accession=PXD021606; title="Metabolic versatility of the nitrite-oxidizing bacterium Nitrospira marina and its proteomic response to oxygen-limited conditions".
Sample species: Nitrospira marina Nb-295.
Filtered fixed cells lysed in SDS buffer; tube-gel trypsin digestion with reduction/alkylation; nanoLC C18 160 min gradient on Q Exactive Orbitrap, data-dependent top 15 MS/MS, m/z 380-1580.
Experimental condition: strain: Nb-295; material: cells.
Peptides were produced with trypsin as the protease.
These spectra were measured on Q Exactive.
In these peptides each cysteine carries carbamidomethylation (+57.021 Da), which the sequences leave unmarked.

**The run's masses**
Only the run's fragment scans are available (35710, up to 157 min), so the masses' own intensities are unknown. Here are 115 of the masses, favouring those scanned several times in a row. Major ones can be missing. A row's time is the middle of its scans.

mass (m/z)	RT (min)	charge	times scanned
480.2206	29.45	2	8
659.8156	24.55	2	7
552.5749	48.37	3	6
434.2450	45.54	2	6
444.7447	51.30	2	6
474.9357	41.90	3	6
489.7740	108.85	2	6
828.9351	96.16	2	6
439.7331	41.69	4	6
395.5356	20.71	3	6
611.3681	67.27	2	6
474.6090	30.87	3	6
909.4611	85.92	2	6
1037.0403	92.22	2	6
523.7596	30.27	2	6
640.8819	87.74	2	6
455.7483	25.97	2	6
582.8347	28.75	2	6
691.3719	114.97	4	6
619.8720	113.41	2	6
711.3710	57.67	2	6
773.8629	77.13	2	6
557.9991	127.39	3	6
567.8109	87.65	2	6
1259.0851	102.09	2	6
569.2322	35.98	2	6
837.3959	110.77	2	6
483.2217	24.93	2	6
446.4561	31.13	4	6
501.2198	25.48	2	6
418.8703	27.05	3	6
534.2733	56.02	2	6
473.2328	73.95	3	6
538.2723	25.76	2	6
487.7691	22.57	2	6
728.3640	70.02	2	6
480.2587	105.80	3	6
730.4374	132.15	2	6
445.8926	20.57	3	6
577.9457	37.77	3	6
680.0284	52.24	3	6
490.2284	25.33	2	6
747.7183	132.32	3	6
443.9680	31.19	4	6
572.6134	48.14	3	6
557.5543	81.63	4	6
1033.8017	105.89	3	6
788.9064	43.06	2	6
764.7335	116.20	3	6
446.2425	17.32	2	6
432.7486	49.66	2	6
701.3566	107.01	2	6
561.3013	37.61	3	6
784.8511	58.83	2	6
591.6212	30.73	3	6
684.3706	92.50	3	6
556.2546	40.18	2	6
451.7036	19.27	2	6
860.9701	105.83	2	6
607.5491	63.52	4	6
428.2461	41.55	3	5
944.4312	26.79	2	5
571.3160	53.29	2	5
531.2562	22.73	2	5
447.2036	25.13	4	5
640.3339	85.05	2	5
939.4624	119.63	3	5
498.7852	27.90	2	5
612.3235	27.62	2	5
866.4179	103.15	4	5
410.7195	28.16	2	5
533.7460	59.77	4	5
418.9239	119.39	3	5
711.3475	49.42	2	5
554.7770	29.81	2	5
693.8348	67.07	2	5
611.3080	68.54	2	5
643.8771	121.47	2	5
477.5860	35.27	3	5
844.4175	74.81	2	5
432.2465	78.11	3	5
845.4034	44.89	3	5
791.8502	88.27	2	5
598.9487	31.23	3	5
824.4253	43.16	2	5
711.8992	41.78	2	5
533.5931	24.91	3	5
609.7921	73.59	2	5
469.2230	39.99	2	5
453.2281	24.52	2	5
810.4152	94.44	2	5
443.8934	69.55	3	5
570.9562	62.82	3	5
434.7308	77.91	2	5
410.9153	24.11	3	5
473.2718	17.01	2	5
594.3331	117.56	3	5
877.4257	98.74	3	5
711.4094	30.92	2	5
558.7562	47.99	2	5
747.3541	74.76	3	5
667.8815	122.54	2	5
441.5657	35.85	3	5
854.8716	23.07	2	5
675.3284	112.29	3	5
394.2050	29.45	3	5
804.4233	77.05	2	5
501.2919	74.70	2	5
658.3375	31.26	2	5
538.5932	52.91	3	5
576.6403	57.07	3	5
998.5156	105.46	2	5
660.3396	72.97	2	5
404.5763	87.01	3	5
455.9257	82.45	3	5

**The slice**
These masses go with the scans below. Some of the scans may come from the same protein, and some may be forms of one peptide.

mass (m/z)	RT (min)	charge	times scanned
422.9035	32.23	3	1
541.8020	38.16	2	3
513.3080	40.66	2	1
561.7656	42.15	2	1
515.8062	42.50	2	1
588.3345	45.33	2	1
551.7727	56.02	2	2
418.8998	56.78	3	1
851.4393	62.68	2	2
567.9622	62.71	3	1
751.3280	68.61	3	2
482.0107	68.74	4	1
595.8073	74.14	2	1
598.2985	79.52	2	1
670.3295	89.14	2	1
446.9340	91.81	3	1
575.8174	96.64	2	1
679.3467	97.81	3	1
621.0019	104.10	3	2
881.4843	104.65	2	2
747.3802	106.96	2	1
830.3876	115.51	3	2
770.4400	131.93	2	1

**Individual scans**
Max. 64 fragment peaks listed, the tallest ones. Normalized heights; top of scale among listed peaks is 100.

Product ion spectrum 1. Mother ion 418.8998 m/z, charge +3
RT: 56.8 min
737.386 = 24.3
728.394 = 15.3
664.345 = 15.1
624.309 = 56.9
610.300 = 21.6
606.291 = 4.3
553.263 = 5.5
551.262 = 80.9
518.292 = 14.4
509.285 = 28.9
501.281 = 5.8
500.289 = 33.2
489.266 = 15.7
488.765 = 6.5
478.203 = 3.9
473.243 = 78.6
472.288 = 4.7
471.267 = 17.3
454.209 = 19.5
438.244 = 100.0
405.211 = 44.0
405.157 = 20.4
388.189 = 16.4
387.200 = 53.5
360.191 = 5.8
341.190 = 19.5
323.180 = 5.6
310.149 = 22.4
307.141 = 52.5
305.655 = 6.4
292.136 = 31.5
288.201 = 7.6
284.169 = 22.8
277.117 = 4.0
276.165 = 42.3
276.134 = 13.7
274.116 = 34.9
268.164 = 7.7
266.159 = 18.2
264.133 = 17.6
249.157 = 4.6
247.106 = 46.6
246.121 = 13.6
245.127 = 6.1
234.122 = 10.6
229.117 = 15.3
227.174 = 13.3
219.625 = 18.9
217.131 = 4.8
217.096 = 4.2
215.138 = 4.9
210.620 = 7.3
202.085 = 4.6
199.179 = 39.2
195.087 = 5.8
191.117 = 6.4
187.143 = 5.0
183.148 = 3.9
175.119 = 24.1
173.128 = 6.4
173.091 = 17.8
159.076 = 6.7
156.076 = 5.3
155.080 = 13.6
Assignment: QYIIIDAPGHK 0.99
Peaks accounted for: {"y4 2+": 219.625, "a2": 264.133, "y2-H2O": 266.159, "b2-H2O": 274.116, "y2": 284.169, "int PGH": 292.136, "y3-H2O": 323.180, "y3": 341.190, "y7-H2O 2+": 360.191, "b3-H2O": 387.200, "b3-NH3": 388.189, "b3": 405.211, "y4": 438.244, "b4-H2O": 500.289, "y5": 509.285, "b4": 518.292, "y6-H2O": 606.291, "y6": 624.309, "b6-H2O": 728.394, "y7": 737.386}

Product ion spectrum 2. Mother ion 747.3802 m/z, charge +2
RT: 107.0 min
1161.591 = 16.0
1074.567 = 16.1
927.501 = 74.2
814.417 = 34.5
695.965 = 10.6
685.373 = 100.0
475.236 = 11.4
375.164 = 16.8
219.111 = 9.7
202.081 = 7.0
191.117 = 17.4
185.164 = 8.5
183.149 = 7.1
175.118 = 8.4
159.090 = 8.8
Assignment: FANSFLEPIWNR 0.99
Peaks accounted for: {"immonium W": 159.090, "y1": 175.118, "a2": 191.117, "int NS": 202.081, "b2": 219.111, "y3": 475.236, "y5": 685.373, "y6": 814.417, "y7": 927.501, "y8": 1074.567, "y9": 1161.591}

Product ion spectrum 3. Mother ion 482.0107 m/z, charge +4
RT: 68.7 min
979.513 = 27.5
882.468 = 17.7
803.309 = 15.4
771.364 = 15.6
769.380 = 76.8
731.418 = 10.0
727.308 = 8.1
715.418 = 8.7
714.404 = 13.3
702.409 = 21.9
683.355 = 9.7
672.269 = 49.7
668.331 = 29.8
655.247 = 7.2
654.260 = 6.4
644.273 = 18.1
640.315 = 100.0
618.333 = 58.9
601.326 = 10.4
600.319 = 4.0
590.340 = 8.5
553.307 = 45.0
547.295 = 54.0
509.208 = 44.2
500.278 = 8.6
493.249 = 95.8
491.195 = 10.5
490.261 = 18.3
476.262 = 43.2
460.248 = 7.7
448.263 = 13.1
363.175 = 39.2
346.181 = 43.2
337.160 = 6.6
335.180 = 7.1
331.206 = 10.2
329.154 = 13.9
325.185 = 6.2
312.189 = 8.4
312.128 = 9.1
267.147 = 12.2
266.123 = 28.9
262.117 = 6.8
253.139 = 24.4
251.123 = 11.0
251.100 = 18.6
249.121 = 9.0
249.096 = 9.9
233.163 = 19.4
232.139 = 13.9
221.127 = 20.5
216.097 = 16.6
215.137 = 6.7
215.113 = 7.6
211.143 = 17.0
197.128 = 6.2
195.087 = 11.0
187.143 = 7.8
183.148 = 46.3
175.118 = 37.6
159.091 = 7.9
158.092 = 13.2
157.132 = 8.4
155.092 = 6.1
Assignment: REGEPLSLPNPFATAGLR 0.50
Peaks accounted for: {"y1-NH3": 158.092, "y1": 175.118, "b9 2+": 490.261, "y5-NH3": 500.278, "b7": 769.380, "b8": 882.468, "b9": 979.513}

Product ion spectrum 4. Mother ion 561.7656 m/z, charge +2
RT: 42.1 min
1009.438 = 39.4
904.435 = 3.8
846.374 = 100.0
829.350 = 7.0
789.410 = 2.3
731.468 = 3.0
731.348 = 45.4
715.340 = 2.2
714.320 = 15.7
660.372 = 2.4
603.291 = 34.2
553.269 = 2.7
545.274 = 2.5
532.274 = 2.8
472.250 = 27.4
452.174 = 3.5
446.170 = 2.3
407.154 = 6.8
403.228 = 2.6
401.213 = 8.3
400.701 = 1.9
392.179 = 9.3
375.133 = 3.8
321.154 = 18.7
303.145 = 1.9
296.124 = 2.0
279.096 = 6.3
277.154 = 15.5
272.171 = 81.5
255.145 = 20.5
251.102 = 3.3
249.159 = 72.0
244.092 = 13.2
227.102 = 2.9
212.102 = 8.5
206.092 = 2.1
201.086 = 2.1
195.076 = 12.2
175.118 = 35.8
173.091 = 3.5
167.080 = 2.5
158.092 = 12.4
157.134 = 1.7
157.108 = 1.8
Assignment: IYDQMAEPR 0.99
Peaks accounted for: {"y1-H2O": 157.108, "y1-NH3": 158.092, "int AE-CO": 173.091, "y1": 175.118, "int AE": 201.086, "int EP": 227.102, "int DQ": 244.092, "a2": 249.159, "int YD-CO": 251.102, "y2-NH3": 255.145, "y2": 272.171, "b2": 277.154, "int YD": 279.096, "int DQM": 375.133, "b3": 392.179, "y3": 401.213, "int YDQ": 407.154, "int DQMA": 446.170, "y4": 472.250, "y5": 603.291, "y6-NH3": 714.320, "y6": 731.348, "y7-NH3": 829.350, "y7": 846.374, "y8": 1009.438}

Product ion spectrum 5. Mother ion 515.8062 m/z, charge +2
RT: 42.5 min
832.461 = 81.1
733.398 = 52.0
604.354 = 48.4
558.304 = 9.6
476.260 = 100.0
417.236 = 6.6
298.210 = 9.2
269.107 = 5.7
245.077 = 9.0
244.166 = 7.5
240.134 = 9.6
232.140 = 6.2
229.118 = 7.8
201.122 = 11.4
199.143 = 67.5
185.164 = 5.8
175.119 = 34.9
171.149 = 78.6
Assignment: VVVEKPFGR 0.95
Peaks accounted for: {"a2": 171.149, "y1": 175.119, "b2": 199.143, "int VE-CO": 201.122, "int VE": 229.118, "y2": 232.140, "b3": 298.210, "y4": 476.260, "y5": 604.354, "y6": 733.398, "y7": 832.461}

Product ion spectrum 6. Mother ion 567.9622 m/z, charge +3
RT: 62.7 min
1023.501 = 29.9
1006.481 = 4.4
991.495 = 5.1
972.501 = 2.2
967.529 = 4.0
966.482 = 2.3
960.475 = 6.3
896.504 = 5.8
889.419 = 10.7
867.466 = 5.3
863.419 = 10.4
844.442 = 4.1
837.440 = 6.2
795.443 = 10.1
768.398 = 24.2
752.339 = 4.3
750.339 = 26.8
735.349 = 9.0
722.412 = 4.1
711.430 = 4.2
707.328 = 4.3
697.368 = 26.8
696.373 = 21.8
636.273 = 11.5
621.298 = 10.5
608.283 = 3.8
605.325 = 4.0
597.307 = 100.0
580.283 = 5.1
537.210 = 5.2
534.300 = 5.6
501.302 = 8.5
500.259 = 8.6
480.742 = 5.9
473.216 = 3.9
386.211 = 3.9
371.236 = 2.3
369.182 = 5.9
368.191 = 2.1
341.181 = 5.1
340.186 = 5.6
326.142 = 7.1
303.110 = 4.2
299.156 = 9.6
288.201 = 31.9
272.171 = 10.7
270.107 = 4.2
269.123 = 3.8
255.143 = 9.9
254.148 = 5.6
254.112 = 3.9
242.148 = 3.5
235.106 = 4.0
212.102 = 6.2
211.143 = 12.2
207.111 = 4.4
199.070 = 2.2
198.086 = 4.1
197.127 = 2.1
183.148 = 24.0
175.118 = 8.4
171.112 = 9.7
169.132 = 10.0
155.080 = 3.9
Assignment: LAGCAYVATVVPNNPR 0.99
Peaks accounted for: {"int VP-CO": 169.132, "int VA": 171.112, "y1": 175.118, "int VP": 197.127, "int AY-CO": 207.111, "int PN": 212.102, "int AY": 235.106, "b3": 242.148, "y2-NH3": 255.143, "y2": 272.171, "y5 2+": 299.156, "int PNN": 326.142, "y3-NH3": 369.182, "y3": 386.211, "b5": 473.216, "y4": 500.259, "y5-NH3": 580.283, "y5": 597.307, "a6": 608.283, "b6": 636.273, "y6": 696.373, "b7": 735.349, "y7": 795.443, "b9-H2O": 889.419, "y8": 896.504, "y9": 967.529}

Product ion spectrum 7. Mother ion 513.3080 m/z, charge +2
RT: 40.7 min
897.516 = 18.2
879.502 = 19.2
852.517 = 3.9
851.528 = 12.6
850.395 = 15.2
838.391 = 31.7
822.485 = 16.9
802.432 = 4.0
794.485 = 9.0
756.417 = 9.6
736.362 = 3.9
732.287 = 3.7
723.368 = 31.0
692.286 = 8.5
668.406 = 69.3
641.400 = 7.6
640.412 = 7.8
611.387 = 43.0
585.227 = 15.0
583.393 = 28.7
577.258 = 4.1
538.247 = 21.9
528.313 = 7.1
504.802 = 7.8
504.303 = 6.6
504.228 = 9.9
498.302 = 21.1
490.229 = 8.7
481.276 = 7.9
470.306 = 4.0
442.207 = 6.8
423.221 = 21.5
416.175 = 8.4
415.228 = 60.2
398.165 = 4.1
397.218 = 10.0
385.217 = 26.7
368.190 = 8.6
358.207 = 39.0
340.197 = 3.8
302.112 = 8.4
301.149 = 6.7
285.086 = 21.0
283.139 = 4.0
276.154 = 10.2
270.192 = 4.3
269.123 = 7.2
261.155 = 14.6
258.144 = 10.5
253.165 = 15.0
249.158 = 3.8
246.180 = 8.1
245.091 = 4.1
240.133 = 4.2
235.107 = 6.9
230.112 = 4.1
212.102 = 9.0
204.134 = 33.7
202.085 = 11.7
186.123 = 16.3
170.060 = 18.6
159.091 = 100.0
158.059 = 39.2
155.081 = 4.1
Assignment: unidentified

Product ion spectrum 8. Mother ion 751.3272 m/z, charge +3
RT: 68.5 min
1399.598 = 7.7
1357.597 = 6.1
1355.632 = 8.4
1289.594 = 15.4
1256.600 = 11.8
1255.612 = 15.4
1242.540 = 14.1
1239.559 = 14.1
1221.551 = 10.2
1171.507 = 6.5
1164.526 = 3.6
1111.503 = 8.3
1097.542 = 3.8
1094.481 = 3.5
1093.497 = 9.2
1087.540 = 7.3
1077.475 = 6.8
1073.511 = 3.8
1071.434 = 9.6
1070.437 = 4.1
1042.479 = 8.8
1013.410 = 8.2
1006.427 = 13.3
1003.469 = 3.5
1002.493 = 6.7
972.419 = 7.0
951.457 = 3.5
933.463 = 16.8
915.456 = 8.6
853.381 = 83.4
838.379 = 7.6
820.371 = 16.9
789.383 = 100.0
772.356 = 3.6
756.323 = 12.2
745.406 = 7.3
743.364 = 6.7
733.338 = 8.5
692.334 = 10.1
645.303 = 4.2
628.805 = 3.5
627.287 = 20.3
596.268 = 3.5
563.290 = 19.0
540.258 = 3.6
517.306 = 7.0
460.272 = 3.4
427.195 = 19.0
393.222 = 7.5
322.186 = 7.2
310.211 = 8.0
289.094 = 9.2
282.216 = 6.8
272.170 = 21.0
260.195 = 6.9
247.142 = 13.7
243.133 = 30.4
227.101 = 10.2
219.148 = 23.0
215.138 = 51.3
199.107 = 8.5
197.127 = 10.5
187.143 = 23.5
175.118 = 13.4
Assignment: ELIEQ[+0.9840]HSLCAGCPESM[+15.9949]AFR 0.95
Peaks accounted for: {"y1": 175.118, "int PE-CO": 199.107, "a2": 215.138, "int PE": 227.101, "b2": 243.133, "int CAG": 289.094, "y2": 322.186, "y3": 393.222, "y7 2+": 427.195, "y4": 540.258, "y5-CH4SO": 563.290, "y5": 627.287, "y6-CH4SO": 692.334, "y6": 756.323, "y7-CH4SO": 789.383, "b7-H2O": 820.371, "y7": 853.381, "b8-H2O": 933.463, "y8": 1013.410, "y9": 1070.437, "y10-CH4SO": 1077.475, "b9-H2O": 1093.497, "b9-NH3": 1094.481, "b9": 1111.503, "b10-H2O": 1164.526, "b11-H2O": 1221.551, "b11": 1239.559, "b12": 1399.598}

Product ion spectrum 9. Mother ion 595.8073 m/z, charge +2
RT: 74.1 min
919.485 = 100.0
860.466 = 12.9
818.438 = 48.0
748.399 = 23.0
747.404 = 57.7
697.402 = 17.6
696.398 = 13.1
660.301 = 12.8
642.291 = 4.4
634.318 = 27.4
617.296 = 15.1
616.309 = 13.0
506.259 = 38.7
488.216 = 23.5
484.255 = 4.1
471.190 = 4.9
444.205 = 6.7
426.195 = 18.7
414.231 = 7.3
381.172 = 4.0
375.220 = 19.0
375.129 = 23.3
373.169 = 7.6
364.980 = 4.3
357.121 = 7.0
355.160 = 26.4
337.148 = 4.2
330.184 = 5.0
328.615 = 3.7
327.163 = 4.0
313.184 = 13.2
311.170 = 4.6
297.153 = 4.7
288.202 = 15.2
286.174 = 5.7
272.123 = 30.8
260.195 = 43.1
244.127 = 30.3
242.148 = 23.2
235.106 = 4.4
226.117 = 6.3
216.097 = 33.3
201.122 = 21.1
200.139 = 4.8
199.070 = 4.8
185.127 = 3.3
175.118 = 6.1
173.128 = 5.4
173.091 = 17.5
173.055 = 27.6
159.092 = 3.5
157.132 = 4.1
Assignment: N[+0.9840]GVTALQMDIK 0.99
Peaks accounted for: {"int AL-CO": 157.132, "b2": 173.055, "int TA": 173.091, "int VT-CO": 173.128, "int AL": 185.127, "int VT": 201.122, "int LQ": 242.148, "a3": 244.127, "y2": 260.195, "b3": 272.123, "int TAL": 286.174, "int ALQ": 313.184, "b4-H2O": 355.160, "b4": 373.169, "int QMD": 375.129, "y3": 375.220, "int TALQ": 414.231, "b5-H2O": 426.195, "b5": 444.205, "int LQMD": 488.216, "y4": 506.259, "y5-H2O": 616.309, "y5-NH3": 617.296, "y5": 634.318, "y6": 747.404, "y7": 818.438, "y8": 919.485}

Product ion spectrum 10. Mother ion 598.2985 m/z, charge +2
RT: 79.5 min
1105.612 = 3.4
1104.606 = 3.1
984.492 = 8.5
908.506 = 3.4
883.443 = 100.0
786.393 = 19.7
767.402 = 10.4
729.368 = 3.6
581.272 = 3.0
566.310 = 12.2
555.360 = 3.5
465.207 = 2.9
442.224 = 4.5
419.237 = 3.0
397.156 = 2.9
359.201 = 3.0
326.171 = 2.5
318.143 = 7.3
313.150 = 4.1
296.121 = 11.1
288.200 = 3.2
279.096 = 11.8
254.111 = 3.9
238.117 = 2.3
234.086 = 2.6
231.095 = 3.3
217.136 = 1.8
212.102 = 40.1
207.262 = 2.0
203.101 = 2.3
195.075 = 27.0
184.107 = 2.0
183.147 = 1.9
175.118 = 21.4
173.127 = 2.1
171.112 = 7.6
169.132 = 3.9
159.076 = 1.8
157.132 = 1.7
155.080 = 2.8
Assignment: NPTPGYFMLR 0.99
Peaks accounted for: {"int PG": 155.080, "y1": 175.118, "a2": 184.107, "b2-NH3": 195.075, "b2": 212.102, "y2": 288.200, "b3-NH3": 296.121, "b3": 313.150, "int PGY": 318.143, "y3": 419.237, "y7 2+": 442.224, "int PGYF": 465.207, "y4": 566.310, "y5": 729.368, "y6": 786.393, "y7": 883.443, "y8": 984.492}

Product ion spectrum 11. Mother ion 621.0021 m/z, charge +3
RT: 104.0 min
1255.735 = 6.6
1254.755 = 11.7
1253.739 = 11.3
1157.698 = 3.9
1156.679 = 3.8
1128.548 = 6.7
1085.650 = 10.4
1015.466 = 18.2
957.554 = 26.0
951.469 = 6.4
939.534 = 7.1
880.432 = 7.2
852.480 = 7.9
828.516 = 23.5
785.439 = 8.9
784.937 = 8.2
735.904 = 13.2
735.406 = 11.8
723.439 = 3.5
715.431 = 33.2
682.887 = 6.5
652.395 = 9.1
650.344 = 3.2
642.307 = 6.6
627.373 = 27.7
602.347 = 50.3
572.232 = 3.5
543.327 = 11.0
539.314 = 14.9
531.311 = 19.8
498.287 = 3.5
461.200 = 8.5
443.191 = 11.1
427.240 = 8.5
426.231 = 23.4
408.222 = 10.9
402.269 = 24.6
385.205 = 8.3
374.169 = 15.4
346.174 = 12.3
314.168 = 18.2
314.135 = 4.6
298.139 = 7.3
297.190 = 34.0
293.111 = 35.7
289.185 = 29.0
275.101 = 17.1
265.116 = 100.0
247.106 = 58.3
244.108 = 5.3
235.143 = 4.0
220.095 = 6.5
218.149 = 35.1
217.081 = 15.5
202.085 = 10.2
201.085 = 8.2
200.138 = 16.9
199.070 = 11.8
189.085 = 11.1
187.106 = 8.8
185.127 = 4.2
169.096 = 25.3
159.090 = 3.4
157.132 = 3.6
Assignment: EYVSEPAKQ[+0.9840]LLAELAAK 0.99
Peaks accounted for: {"int LA-CO": 157.132, "int PA": 169.096, "int LA": 185.127, "int VS": 187.106, "int SE-CO": 189.085, "int SE-H2O": 199.070, "y2-H2O": 200.138, "int AE": 201.085, "int SE": 217.081, "y2": 218.149, "a2": 265.116, "b2-H2O": 275.101, "y3": 289.185, "b2": 293.111, "int PAK": 297.190, "int EPA": 298.139, "int SEP": 314.135, "int LAE": 314.168, "b3-H2O": 374.169, "int AELA": 385.205, "y4": 402.269, "int EPAK": 426.231, "b4-H2O": 461.200, "y5": 531.311, "int PAKQ[+0.9840]L": 539.314, "y10 2+": 543.327, "y6": 602.347, "y12 2+": 627.373, "int PAKQ[+0.9840]LL": 652.395, "y13-H2O 2+": 682.887, "y7": 715.431, "y14 2+": 735.406, "y14 2+ M+1": 735.904, "y15 2+": 784.937, "y15 2+ M+1": 785.439, "y8": 828.516, "y9": 957.554, "b9-H2O": 1015.466, "y10": 1085.650, "b10-H2O": 1128.548, "y11": 1156.679, "y12": 1253.739}

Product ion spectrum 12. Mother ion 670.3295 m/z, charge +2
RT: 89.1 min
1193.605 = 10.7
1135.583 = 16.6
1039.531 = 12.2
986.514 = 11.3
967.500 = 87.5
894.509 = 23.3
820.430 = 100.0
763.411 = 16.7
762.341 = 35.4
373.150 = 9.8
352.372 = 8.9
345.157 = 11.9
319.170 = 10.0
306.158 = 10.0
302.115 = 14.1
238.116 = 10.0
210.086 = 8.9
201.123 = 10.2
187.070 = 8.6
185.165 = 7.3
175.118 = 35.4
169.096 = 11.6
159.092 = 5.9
Assignment: M[+15.9949]GPAFGSMLLSGR 0.99
Peaks accounted for: {"int PA": 169.096, "y1": 175.118, "int LS": 201.123, "b3-CH4SO": 238.116, "b3": 302.115, "y3": 319.170, "a4": 345.157, "b4": 373.150, "y7": 763.411, "y8": 820.430, "y9": 967.500, "y11": 1135.583}

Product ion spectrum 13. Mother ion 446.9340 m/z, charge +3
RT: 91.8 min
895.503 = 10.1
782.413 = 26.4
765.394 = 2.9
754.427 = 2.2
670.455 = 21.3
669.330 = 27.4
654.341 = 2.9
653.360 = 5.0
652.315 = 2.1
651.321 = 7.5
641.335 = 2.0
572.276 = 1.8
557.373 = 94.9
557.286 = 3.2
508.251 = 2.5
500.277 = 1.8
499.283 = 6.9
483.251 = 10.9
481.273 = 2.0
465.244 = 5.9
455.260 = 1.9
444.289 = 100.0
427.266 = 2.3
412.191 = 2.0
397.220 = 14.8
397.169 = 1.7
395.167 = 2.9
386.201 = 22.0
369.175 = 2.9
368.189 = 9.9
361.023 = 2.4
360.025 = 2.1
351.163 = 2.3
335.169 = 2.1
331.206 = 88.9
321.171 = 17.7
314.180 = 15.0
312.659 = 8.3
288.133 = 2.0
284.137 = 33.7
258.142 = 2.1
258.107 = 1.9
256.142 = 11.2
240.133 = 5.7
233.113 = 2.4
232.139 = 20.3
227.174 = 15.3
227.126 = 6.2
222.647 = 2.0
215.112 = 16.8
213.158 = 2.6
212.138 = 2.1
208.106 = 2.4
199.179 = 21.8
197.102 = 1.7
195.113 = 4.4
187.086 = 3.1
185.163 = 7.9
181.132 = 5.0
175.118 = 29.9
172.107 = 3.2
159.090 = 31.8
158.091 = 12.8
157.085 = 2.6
Assignment: KE[+14.0157]NPWLLIVGR 0.40; K[+14.0157]ENPWLLIVGR 0.20
Peaks accounted for (top candidate): {"y1-NH3": 158.091, "immonium W": 159.090, "y1": 175.118, "int IV-CO": 185.163, "int LL-CO": 199.179, "int IV": 213.158, "y2-NH3": 215.112, "y4 2+": 222.647, "int LL": 227.174, "y2": 232.139, "int PW-CO": 256.142, "int E[+14.0157]N": 258.107, "int PW": 284.137, "y3-NH3": 314.180, "y3": 331.206, "b5 2+": 335.169, "b3-H2O": 368.189, "b3-NH3": 369.175, "b3": 386.201, "int PWL": 397.220, "y4-NH3": 427.266, "y4": 444.289, "a4": 455.260, "b4-H2O": 465.244, "b4": 483.251, "y5": 557.373, "a5": 641.335, "b5-H2O": 651.321, "b5": 669.330, "y6": 670.455, "b6-NH3": 765.394, "b6": 782.413, "b7": 895.503}

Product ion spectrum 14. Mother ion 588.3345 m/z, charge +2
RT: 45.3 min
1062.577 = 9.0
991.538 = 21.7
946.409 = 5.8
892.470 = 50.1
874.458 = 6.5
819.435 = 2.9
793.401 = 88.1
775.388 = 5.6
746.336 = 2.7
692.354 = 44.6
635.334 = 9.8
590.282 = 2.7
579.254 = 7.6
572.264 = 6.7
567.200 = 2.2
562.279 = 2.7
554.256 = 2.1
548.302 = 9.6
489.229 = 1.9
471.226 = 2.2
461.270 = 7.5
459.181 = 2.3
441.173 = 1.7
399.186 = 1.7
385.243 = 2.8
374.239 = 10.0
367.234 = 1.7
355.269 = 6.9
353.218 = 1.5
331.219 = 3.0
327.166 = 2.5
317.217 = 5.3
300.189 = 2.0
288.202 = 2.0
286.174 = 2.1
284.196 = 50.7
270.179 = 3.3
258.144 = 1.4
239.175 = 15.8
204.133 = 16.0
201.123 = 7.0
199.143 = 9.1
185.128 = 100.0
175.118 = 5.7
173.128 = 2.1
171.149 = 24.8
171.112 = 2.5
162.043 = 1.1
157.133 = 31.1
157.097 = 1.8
Assignment: VAIVTGSSSGIGK 0.99
Peaks accounted for: {"int AI-CO": 157.133, "b2": 171.112, "int VT-CO": 173.128, "int AI": 185.128, "int VT": 201.123, "y2": 204.133, "int VTG": 258.144, "b3": 284.196, "y3-NH3": 300.189, "y3": 317.217, "y4": 374.239, "int AIVT": 385.243, "y5": 461.270, "y6": 548.302, "y7": 635.334, "y8": 692.354, "y9-H2O": 775.388, "y9": 793.401, "y10-H2O": 874.458, "y10": 892.470}

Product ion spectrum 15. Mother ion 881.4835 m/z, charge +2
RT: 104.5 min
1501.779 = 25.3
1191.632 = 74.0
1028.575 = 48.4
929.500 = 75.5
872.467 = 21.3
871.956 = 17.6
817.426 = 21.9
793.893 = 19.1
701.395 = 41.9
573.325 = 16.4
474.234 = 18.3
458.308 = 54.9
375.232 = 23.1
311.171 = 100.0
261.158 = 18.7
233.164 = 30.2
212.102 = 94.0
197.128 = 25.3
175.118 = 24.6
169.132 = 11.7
Assignment: FIPNVYVIDQQ[+0.9840]GVIR 0.70; FIPNVYVIDQ[+0.9840]QGVIR 0.20
Peaks accounted for (top candidate): {"y1": 175.118, "int PN": 212.102, "a2": 233.164, "b2": 261.158, "int PNV": 311.171, "int PNVY": 474.234, "y5": 573.325, "y6": 701.395, "precursor-H2O 2+": 872.467, "y8": 929.500, "y9": 1028.575, "y10": 1191.632, "y13": 1501.779}

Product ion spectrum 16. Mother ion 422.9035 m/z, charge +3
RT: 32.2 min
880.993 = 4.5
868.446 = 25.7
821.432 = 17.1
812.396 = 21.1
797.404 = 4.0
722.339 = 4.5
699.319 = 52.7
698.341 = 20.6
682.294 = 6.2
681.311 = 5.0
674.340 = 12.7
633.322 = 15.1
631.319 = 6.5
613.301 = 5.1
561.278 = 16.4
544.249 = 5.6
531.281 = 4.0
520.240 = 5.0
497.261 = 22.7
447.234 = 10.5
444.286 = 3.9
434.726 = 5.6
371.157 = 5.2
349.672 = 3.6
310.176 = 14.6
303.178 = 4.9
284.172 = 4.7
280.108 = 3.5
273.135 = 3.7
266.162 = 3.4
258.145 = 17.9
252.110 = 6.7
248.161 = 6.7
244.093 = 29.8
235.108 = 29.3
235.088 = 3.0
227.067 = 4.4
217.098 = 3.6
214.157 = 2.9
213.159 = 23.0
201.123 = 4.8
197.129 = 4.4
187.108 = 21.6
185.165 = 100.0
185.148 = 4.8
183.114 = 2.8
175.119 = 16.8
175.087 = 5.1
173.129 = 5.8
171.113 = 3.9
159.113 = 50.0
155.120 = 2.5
Assignment: VLSVAVHNHYK 0.99
Peaks accounted for: {"a2": 185.165, "b2": 213.159, "int SVA": 258.145, "y2": 310.176, "y5 2+": 349.672, "y7 2+": 434.726, "y3": 447.234, "y4-NH3": 544.249, "y4": 561.278, "y5-NH3": 681.311, "y5": 698.341, "y6": 797.404, "y7": 868.446}

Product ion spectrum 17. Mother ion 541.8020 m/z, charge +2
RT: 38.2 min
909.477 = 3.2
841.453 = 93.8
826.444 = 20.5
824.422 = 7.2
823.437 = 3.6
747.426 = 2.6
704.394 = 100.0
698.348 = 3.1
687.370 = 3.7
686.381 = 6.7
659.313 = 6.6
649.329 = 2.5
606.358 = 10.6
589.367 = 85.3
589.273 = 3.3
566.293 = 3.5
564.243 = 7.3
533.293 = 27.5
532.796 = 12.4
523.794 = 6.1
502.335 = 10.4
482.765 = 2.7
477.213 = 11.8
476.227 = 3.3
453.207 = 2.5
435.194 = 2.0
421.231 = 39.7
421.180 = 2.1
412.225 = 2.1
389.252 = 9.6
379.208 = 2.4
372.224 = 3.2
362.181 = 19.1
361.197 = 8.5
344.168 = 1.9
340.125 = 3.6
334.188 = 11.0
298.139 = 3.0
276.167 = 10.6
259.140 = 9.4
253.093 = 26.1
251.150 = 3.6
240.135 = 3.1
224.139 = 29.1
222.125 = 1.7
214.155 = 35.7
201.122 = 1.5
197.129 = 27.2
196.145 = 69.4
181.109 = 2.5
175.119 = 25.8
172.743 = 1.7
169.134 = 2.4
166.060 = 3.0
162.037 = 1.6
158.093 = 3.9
Assignment: QIHDSLITR 0.99
Peaks accounted for: {"y1-NH3": 158.093, "y1": 175.119, "int SL": 201.122, "a2": 214.155, "b2-H2O": 224.139, "int IH": 251.150, "int HD": 253.093, "y2-NH3": 259.140, "y2": 276.167, "int HDS": 340.125, "b3-H2O": 361.197, "b3-NH3": 362.181, "y3-NH3": 372.224, "b3": 379.208, "y3": 389.252, "y7-H2O 2+": 412.225, "y7 2+": 421.231, "int IHDS": 453.207, "b4-H2O": 476.227, "b4-NH3": 477.213, "y4": 502.335, "precursor-H2O 2+": 532.796, "precursor-NH3 2+": 533.293, "b5-NH3": 564.243, "y5": 589.367, "y6-H2O": 686.381, "y6-NH3": 687.370, "y6": 704.394, "y7-H2O": 823.437, "y7-NH3": 824.422, "y7": 841.453}

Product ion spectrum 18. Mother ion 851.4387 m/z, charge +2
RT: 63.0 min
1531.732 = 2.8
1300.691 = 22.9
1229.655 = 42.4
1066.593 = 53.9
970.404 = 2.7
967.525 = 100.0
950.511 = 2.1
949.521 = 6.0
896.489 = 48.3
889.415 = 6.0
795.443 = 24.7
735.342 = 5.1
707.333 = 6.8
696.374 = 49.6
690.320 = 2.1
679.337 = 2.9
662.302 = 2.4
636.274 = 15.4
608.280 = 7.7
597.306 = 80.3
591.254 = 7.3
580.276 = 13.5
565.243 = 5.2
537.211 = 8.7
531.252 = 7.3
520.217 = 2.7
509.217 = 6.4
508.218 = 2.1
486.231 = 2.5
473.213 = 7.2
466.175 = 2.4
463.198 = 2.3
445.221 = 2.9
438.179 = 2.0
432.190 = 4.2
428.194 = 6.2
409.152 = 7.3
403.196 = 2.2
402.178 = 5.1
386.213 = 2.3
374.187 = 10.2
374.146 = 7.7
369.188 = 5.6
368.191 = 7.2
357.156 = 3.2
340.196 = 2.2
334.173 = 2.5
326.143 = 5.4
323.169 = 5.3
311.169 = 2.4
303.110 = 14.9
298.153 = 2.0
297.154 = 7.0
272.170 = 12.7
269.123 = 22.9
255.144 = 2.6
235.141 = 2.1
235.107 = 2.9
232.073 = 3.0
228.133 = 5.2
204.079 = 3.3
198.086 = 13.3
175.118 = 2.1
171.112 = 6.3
Same neutral mass as scan 6, in a different charge state and at about the same time. Recurring here: that scan's y1, y2, y3, y5, y6, y7, y8 and y9.
Assignment: LAGCAYVATVVPNNPR 0.98
Peaks accounted for: {"int VA": 171.112, "y1": 175.118, "int CA-CO": 204.079, "int CA": 232.073, "int AY": 235.107, "y2-NH3": 255.144, "y2": 272.170, "int VPN": 311.169, "int PNN": 326.143, "int AYV": 334.173, "y3-NH3": 369.188, "y3": 386.213, "b4": 402.178, "a5": 445.221, "b5": 473.213, "y5-NH3": 580.276, "y5": 597.306, "a6": 608.280, "b6": 636.274, "y6": 696.374, "b7": 735.342, "y7": 795.443, "b9-H2O": 889.415, "y8": 896.489, "y9-H2O": 949.521, "y9": 967.525, "y10": 1066.593, "y11": 1229.655, "y12": 1300.691}

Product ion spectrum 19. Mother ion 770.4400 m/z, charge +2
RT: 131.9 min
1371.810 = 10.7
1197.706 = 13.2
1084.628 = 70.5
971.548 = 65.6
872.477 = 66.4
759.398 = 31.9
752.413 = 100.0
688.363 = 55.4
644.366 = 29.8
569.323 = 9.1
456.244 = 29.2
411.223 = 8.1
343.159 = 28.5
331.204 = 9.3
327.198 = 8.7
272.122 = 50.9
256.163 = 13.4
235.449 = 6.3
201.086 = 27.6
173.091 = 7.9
Assignment: AEAALLLIDAVEGVR 0.90
Peaks accounted for: {"a2": 173.091, "b2": 201.086, "int AAL": 256.163, "b3": 272.122, "y3": 331.204, "b4": 343.159, "b5": 456.244, "b6": 569.323, "y9": 971.548, "y10": 1084.628, "y11": 1197.706}

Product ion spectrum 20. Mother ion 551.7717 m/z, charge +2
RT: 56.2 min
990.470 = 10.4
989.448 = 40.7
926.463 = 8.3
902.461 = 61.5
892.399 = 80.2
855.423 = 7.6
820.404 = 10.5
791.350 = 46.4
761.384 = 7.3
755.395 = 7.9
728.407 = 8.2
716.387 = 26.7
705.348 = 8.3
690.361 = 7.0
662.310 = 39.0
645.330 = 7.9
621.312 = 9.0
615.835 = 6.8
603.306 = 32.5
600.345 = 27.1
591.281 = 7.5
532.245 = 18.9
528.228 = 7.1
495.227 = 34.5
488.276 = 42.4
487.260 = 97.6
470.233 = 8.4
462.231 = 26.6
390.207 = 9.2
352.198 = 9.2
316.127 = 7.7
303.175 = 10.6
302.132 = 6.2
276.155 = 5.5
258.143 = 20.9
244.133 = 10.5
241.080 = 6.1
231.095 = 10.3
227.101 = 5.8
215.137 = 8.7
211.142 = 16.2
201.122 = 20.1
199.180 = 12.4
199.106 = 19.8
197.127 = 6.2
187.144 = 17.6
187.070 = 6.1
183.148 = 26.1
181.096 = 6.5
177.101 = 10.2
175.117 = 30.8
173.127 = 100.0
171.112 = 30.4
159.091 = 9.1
Assignment: LPTEAEWEK 0.99
Peaks accounted for: {"immonium W": 159.091, "a2": 183.148, "b2": 211.142, "y2-H2O": 258.143, "y2": 276.155, "int TEA": 302.132, "y3": 462.231, "y8 2+": 495.227, "int PTEAE": 528.228, "y4": 591.281, "y5": 662.310, "y6": 791.350, "y7": 892.399, "y8": 989.448}

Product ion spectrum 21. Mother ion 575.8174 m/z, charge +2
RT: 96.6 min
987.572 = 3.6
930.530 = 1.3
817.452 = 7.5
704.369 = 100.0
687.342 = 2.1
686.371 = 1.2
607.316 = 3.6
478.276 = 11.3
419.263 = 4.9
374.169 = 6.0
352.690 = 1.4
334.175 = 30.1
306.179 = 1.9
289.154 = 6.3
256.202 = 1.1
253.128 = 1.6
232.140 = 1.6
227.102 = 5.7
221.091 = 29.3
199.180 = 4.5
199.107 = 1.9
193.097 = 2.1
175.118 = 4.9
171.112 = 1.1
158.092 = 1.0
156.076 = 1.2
Assignment: YGLIPEFVGR 0.99
Peaks accounted for: {"y1-NH3": 158.092, "int GL": 171.112, "y1": 175.118, "a2": 193.097, "int PE-CO": 199.107, "b2": 221.091, "int PE": 227.102, "y2": 232.140, "a3": 306.179, "b3": 334.175, "y6 2+": 352.690, "int PEF": 374.169, "y4": 478.276, "y5": 607.316, "y6-NH3": 687.342, "y6": 704.369, "y7": 817.452, "y8": 930.530, "y9": 987.572}

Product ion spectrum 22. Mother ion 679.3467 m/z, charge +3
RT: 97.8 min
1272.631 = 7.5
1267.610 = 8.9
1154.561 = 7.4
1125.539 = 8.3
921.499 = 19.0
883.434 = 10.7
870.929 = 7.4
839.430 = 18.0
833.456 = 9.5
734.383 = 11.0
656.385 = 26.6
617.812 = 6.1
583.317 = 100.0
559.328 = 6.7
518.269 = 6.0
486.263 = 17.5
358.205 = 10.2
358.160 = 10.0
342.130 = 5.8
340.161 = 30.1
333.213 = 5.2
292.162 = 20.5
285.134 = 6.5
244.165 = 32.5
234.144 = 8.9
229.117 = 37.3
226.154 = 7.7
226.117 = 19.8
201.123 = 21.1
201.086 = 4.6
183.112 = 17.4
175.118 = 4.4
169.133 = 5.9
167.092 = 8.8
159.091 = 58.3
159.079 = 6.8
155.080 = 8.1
Assignment: LDELGVHFIEGGWPGANPK 0.99
Peaks accounted for: {"int PG": 155.080, "immonium W": 159.091, "a2": 201.123, "int PGA": 226.117, "y2-H2O": 226.154, "b2": 229.117, "y2": 244.165, "int HF": 285.134, "y6 2+": 292.162, "int PGAN": 340.161, "b3": 358.160, "y3": 358.205, "y5": 486.263, "y6": 583.317, "y9": 883.434, "b12": 1267.610, "y12": 1272.631}

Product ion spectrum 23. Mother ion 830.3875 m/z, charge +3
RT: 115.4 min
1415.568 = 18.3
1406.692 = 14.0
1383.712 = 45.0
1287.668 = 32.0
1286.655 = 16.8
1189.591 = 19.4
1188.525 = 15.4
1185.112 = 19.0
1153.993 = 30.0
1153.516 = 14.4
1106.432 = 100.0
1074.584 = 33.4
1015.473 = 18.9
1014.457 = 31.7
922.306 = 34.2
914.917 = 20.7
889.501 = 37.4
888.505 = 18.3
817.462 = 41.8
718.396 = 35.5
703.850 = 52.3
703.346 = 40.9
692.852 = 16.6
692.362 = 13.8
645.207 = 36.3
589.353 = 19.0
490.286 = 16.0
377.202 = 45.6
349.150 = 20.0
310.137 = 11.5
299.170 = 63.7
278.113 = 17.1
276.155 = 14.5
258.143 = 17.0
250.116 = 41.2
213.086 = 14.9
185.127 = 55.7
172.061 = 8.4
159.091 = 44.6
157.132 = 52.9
Assignment: LANYAEYSGDPPDWAVEVLTEK and a sodium ion in place of a proton (+21.982 Da), position not fixed by the fragments 0.90
Peaks accounted for: {"a2": 157.132, "immonium W": 159.091, "b2": 185.127, "int DP": 213.086, "int NY-CO": 250.116, "y2-H2O": 258.143, "y2": 276.155, "int NY": 278.113, "b3": 299.170, "int DPP": 310.137, "int ANY": 349.150, "y3": 377.202, "y4": 490.286, "y5": 589.353, "y12 2+": 692.362, "y6": 718.396, "y7": 817.462, "y8": 888.505, "y18 2+": 1014.457, "y9": 1074.584, "b10": 1106.432, "y21 2+": 1188.525, "y10": 1189.591, "y11": 1286.655, "y12": 1383.712, "b13": 1415.568}

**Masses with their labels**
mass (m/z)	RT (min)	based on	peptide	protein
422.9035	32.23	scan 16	VLSVAVHNHYK	a variant or close relative of clpX
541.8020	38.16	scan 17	QIHDSLITR	Putative Universal stress protein UspA (Modular protein) (D8PAS7)
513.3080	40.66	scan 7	no label	-
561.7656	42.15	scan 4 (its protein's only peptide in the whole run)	IYDQMAEPR	nuoB (rests on one peptide)
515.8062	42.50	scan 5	VVVEKPFGR	zwf
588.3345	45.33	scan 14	VAIVTGSSSGIGK	fabG
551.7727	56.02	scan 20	LPTEAEWEK	Sulfatase-modifying factor enzyme-like domain-containing protein (D8P9R6)
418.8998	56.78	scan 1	QYIIIDAPGHK	sulfate adenylyltransferase (A0ABM8QM90)
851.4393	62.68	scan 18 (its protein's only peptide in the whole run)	LAGCAYVATVVPNNPR	forB (rests on one peptide)
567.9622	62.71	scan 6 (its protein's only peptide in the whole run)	LAGCAYVATVVPNNPR	forB (rests on one peptide)
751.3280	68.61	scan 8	ELIEQ[+0.9840]HSLCAGCPESM[+15.9949]AFR	porB
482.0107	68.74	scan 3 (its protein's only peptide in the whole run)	REGEPLSLPNPFATAGLR (only a guess)	tadC, if the peptide is right (rests on one peptide)
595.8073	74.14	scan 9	N[+0.9840]GVTALQMDIK	pnp
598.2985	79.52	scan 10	NPTPGYFMLR	nirA
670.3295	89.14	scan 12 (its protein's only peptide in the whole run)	M[+15.9949]GPAFGSMLLSGR	thi4 (rests on one peptide)
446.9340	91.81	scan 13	KE[+14.0157]NPWLLIVGR (only a guess)	Putative Universal stress protein UspA (Modular protein) (D8PAS7), if the peptide is right
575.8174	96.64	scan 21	YGLIPEFVGR	clpX
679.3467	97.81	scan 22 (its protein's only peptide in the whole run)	LDELGVHFIEGGWPGANPK	Citramalate synthase (D8P8E7) (rests on one peptide)
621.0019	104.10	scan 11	EYVSEPAKQ[+0.9840]LLAELAAK	porB
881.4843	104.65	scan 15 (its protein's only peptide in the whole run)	FIPNVYVIDQQ[+0.9840]GVIR (site uncertain)	Thiol:disulfide interchange protein DsbE (A0ABM8R6X5) (rests on one peptide)
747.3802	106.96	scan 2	FANSFLEPIWNR	zwf
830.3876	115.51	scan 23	LANYAEYSGDPPDWAVEVLTEK + a sodium ion in place of a proton (+21.982 Da) (site open)	aclB
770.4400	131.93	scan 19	AEAALLLIDAVEGVR	sulfate adenylyltransferase (A0ABM8QM90)

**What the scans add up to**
- Scans 1 and 19: 2 peptides of sulfate adenylyltransferase (NSPZN2_10893, A0ABM8QM90, Nitrospira defluvii). These scans cover residues 90-100 and 113-127 of its 615 residues.
- Scans 2 and 5: 2 peptides of Glucose-6-phosphate 1-dehydrogenase (zwf, A0ABM8SAB6, Nitrospira defluvii). These scans cover residues 147-155 and 196-207 of its 473 residues.
- Scans 8 and 11: 2 peptides of Pyruvate:ferredoxin oxidoreductase, beta subunit (porB, A0A0K2G8G1, Nitrospira moscoviensis). These scans cover residues 44-62 and 269-285 of its 302 residues.
- Scans 16 and 21: 2 peptides of ATP-dependent Clp protease ATP-binding subunit ClpX (clpX, A0A0K2G6R0, Nitrospira moscoviensis) or of its close relatives.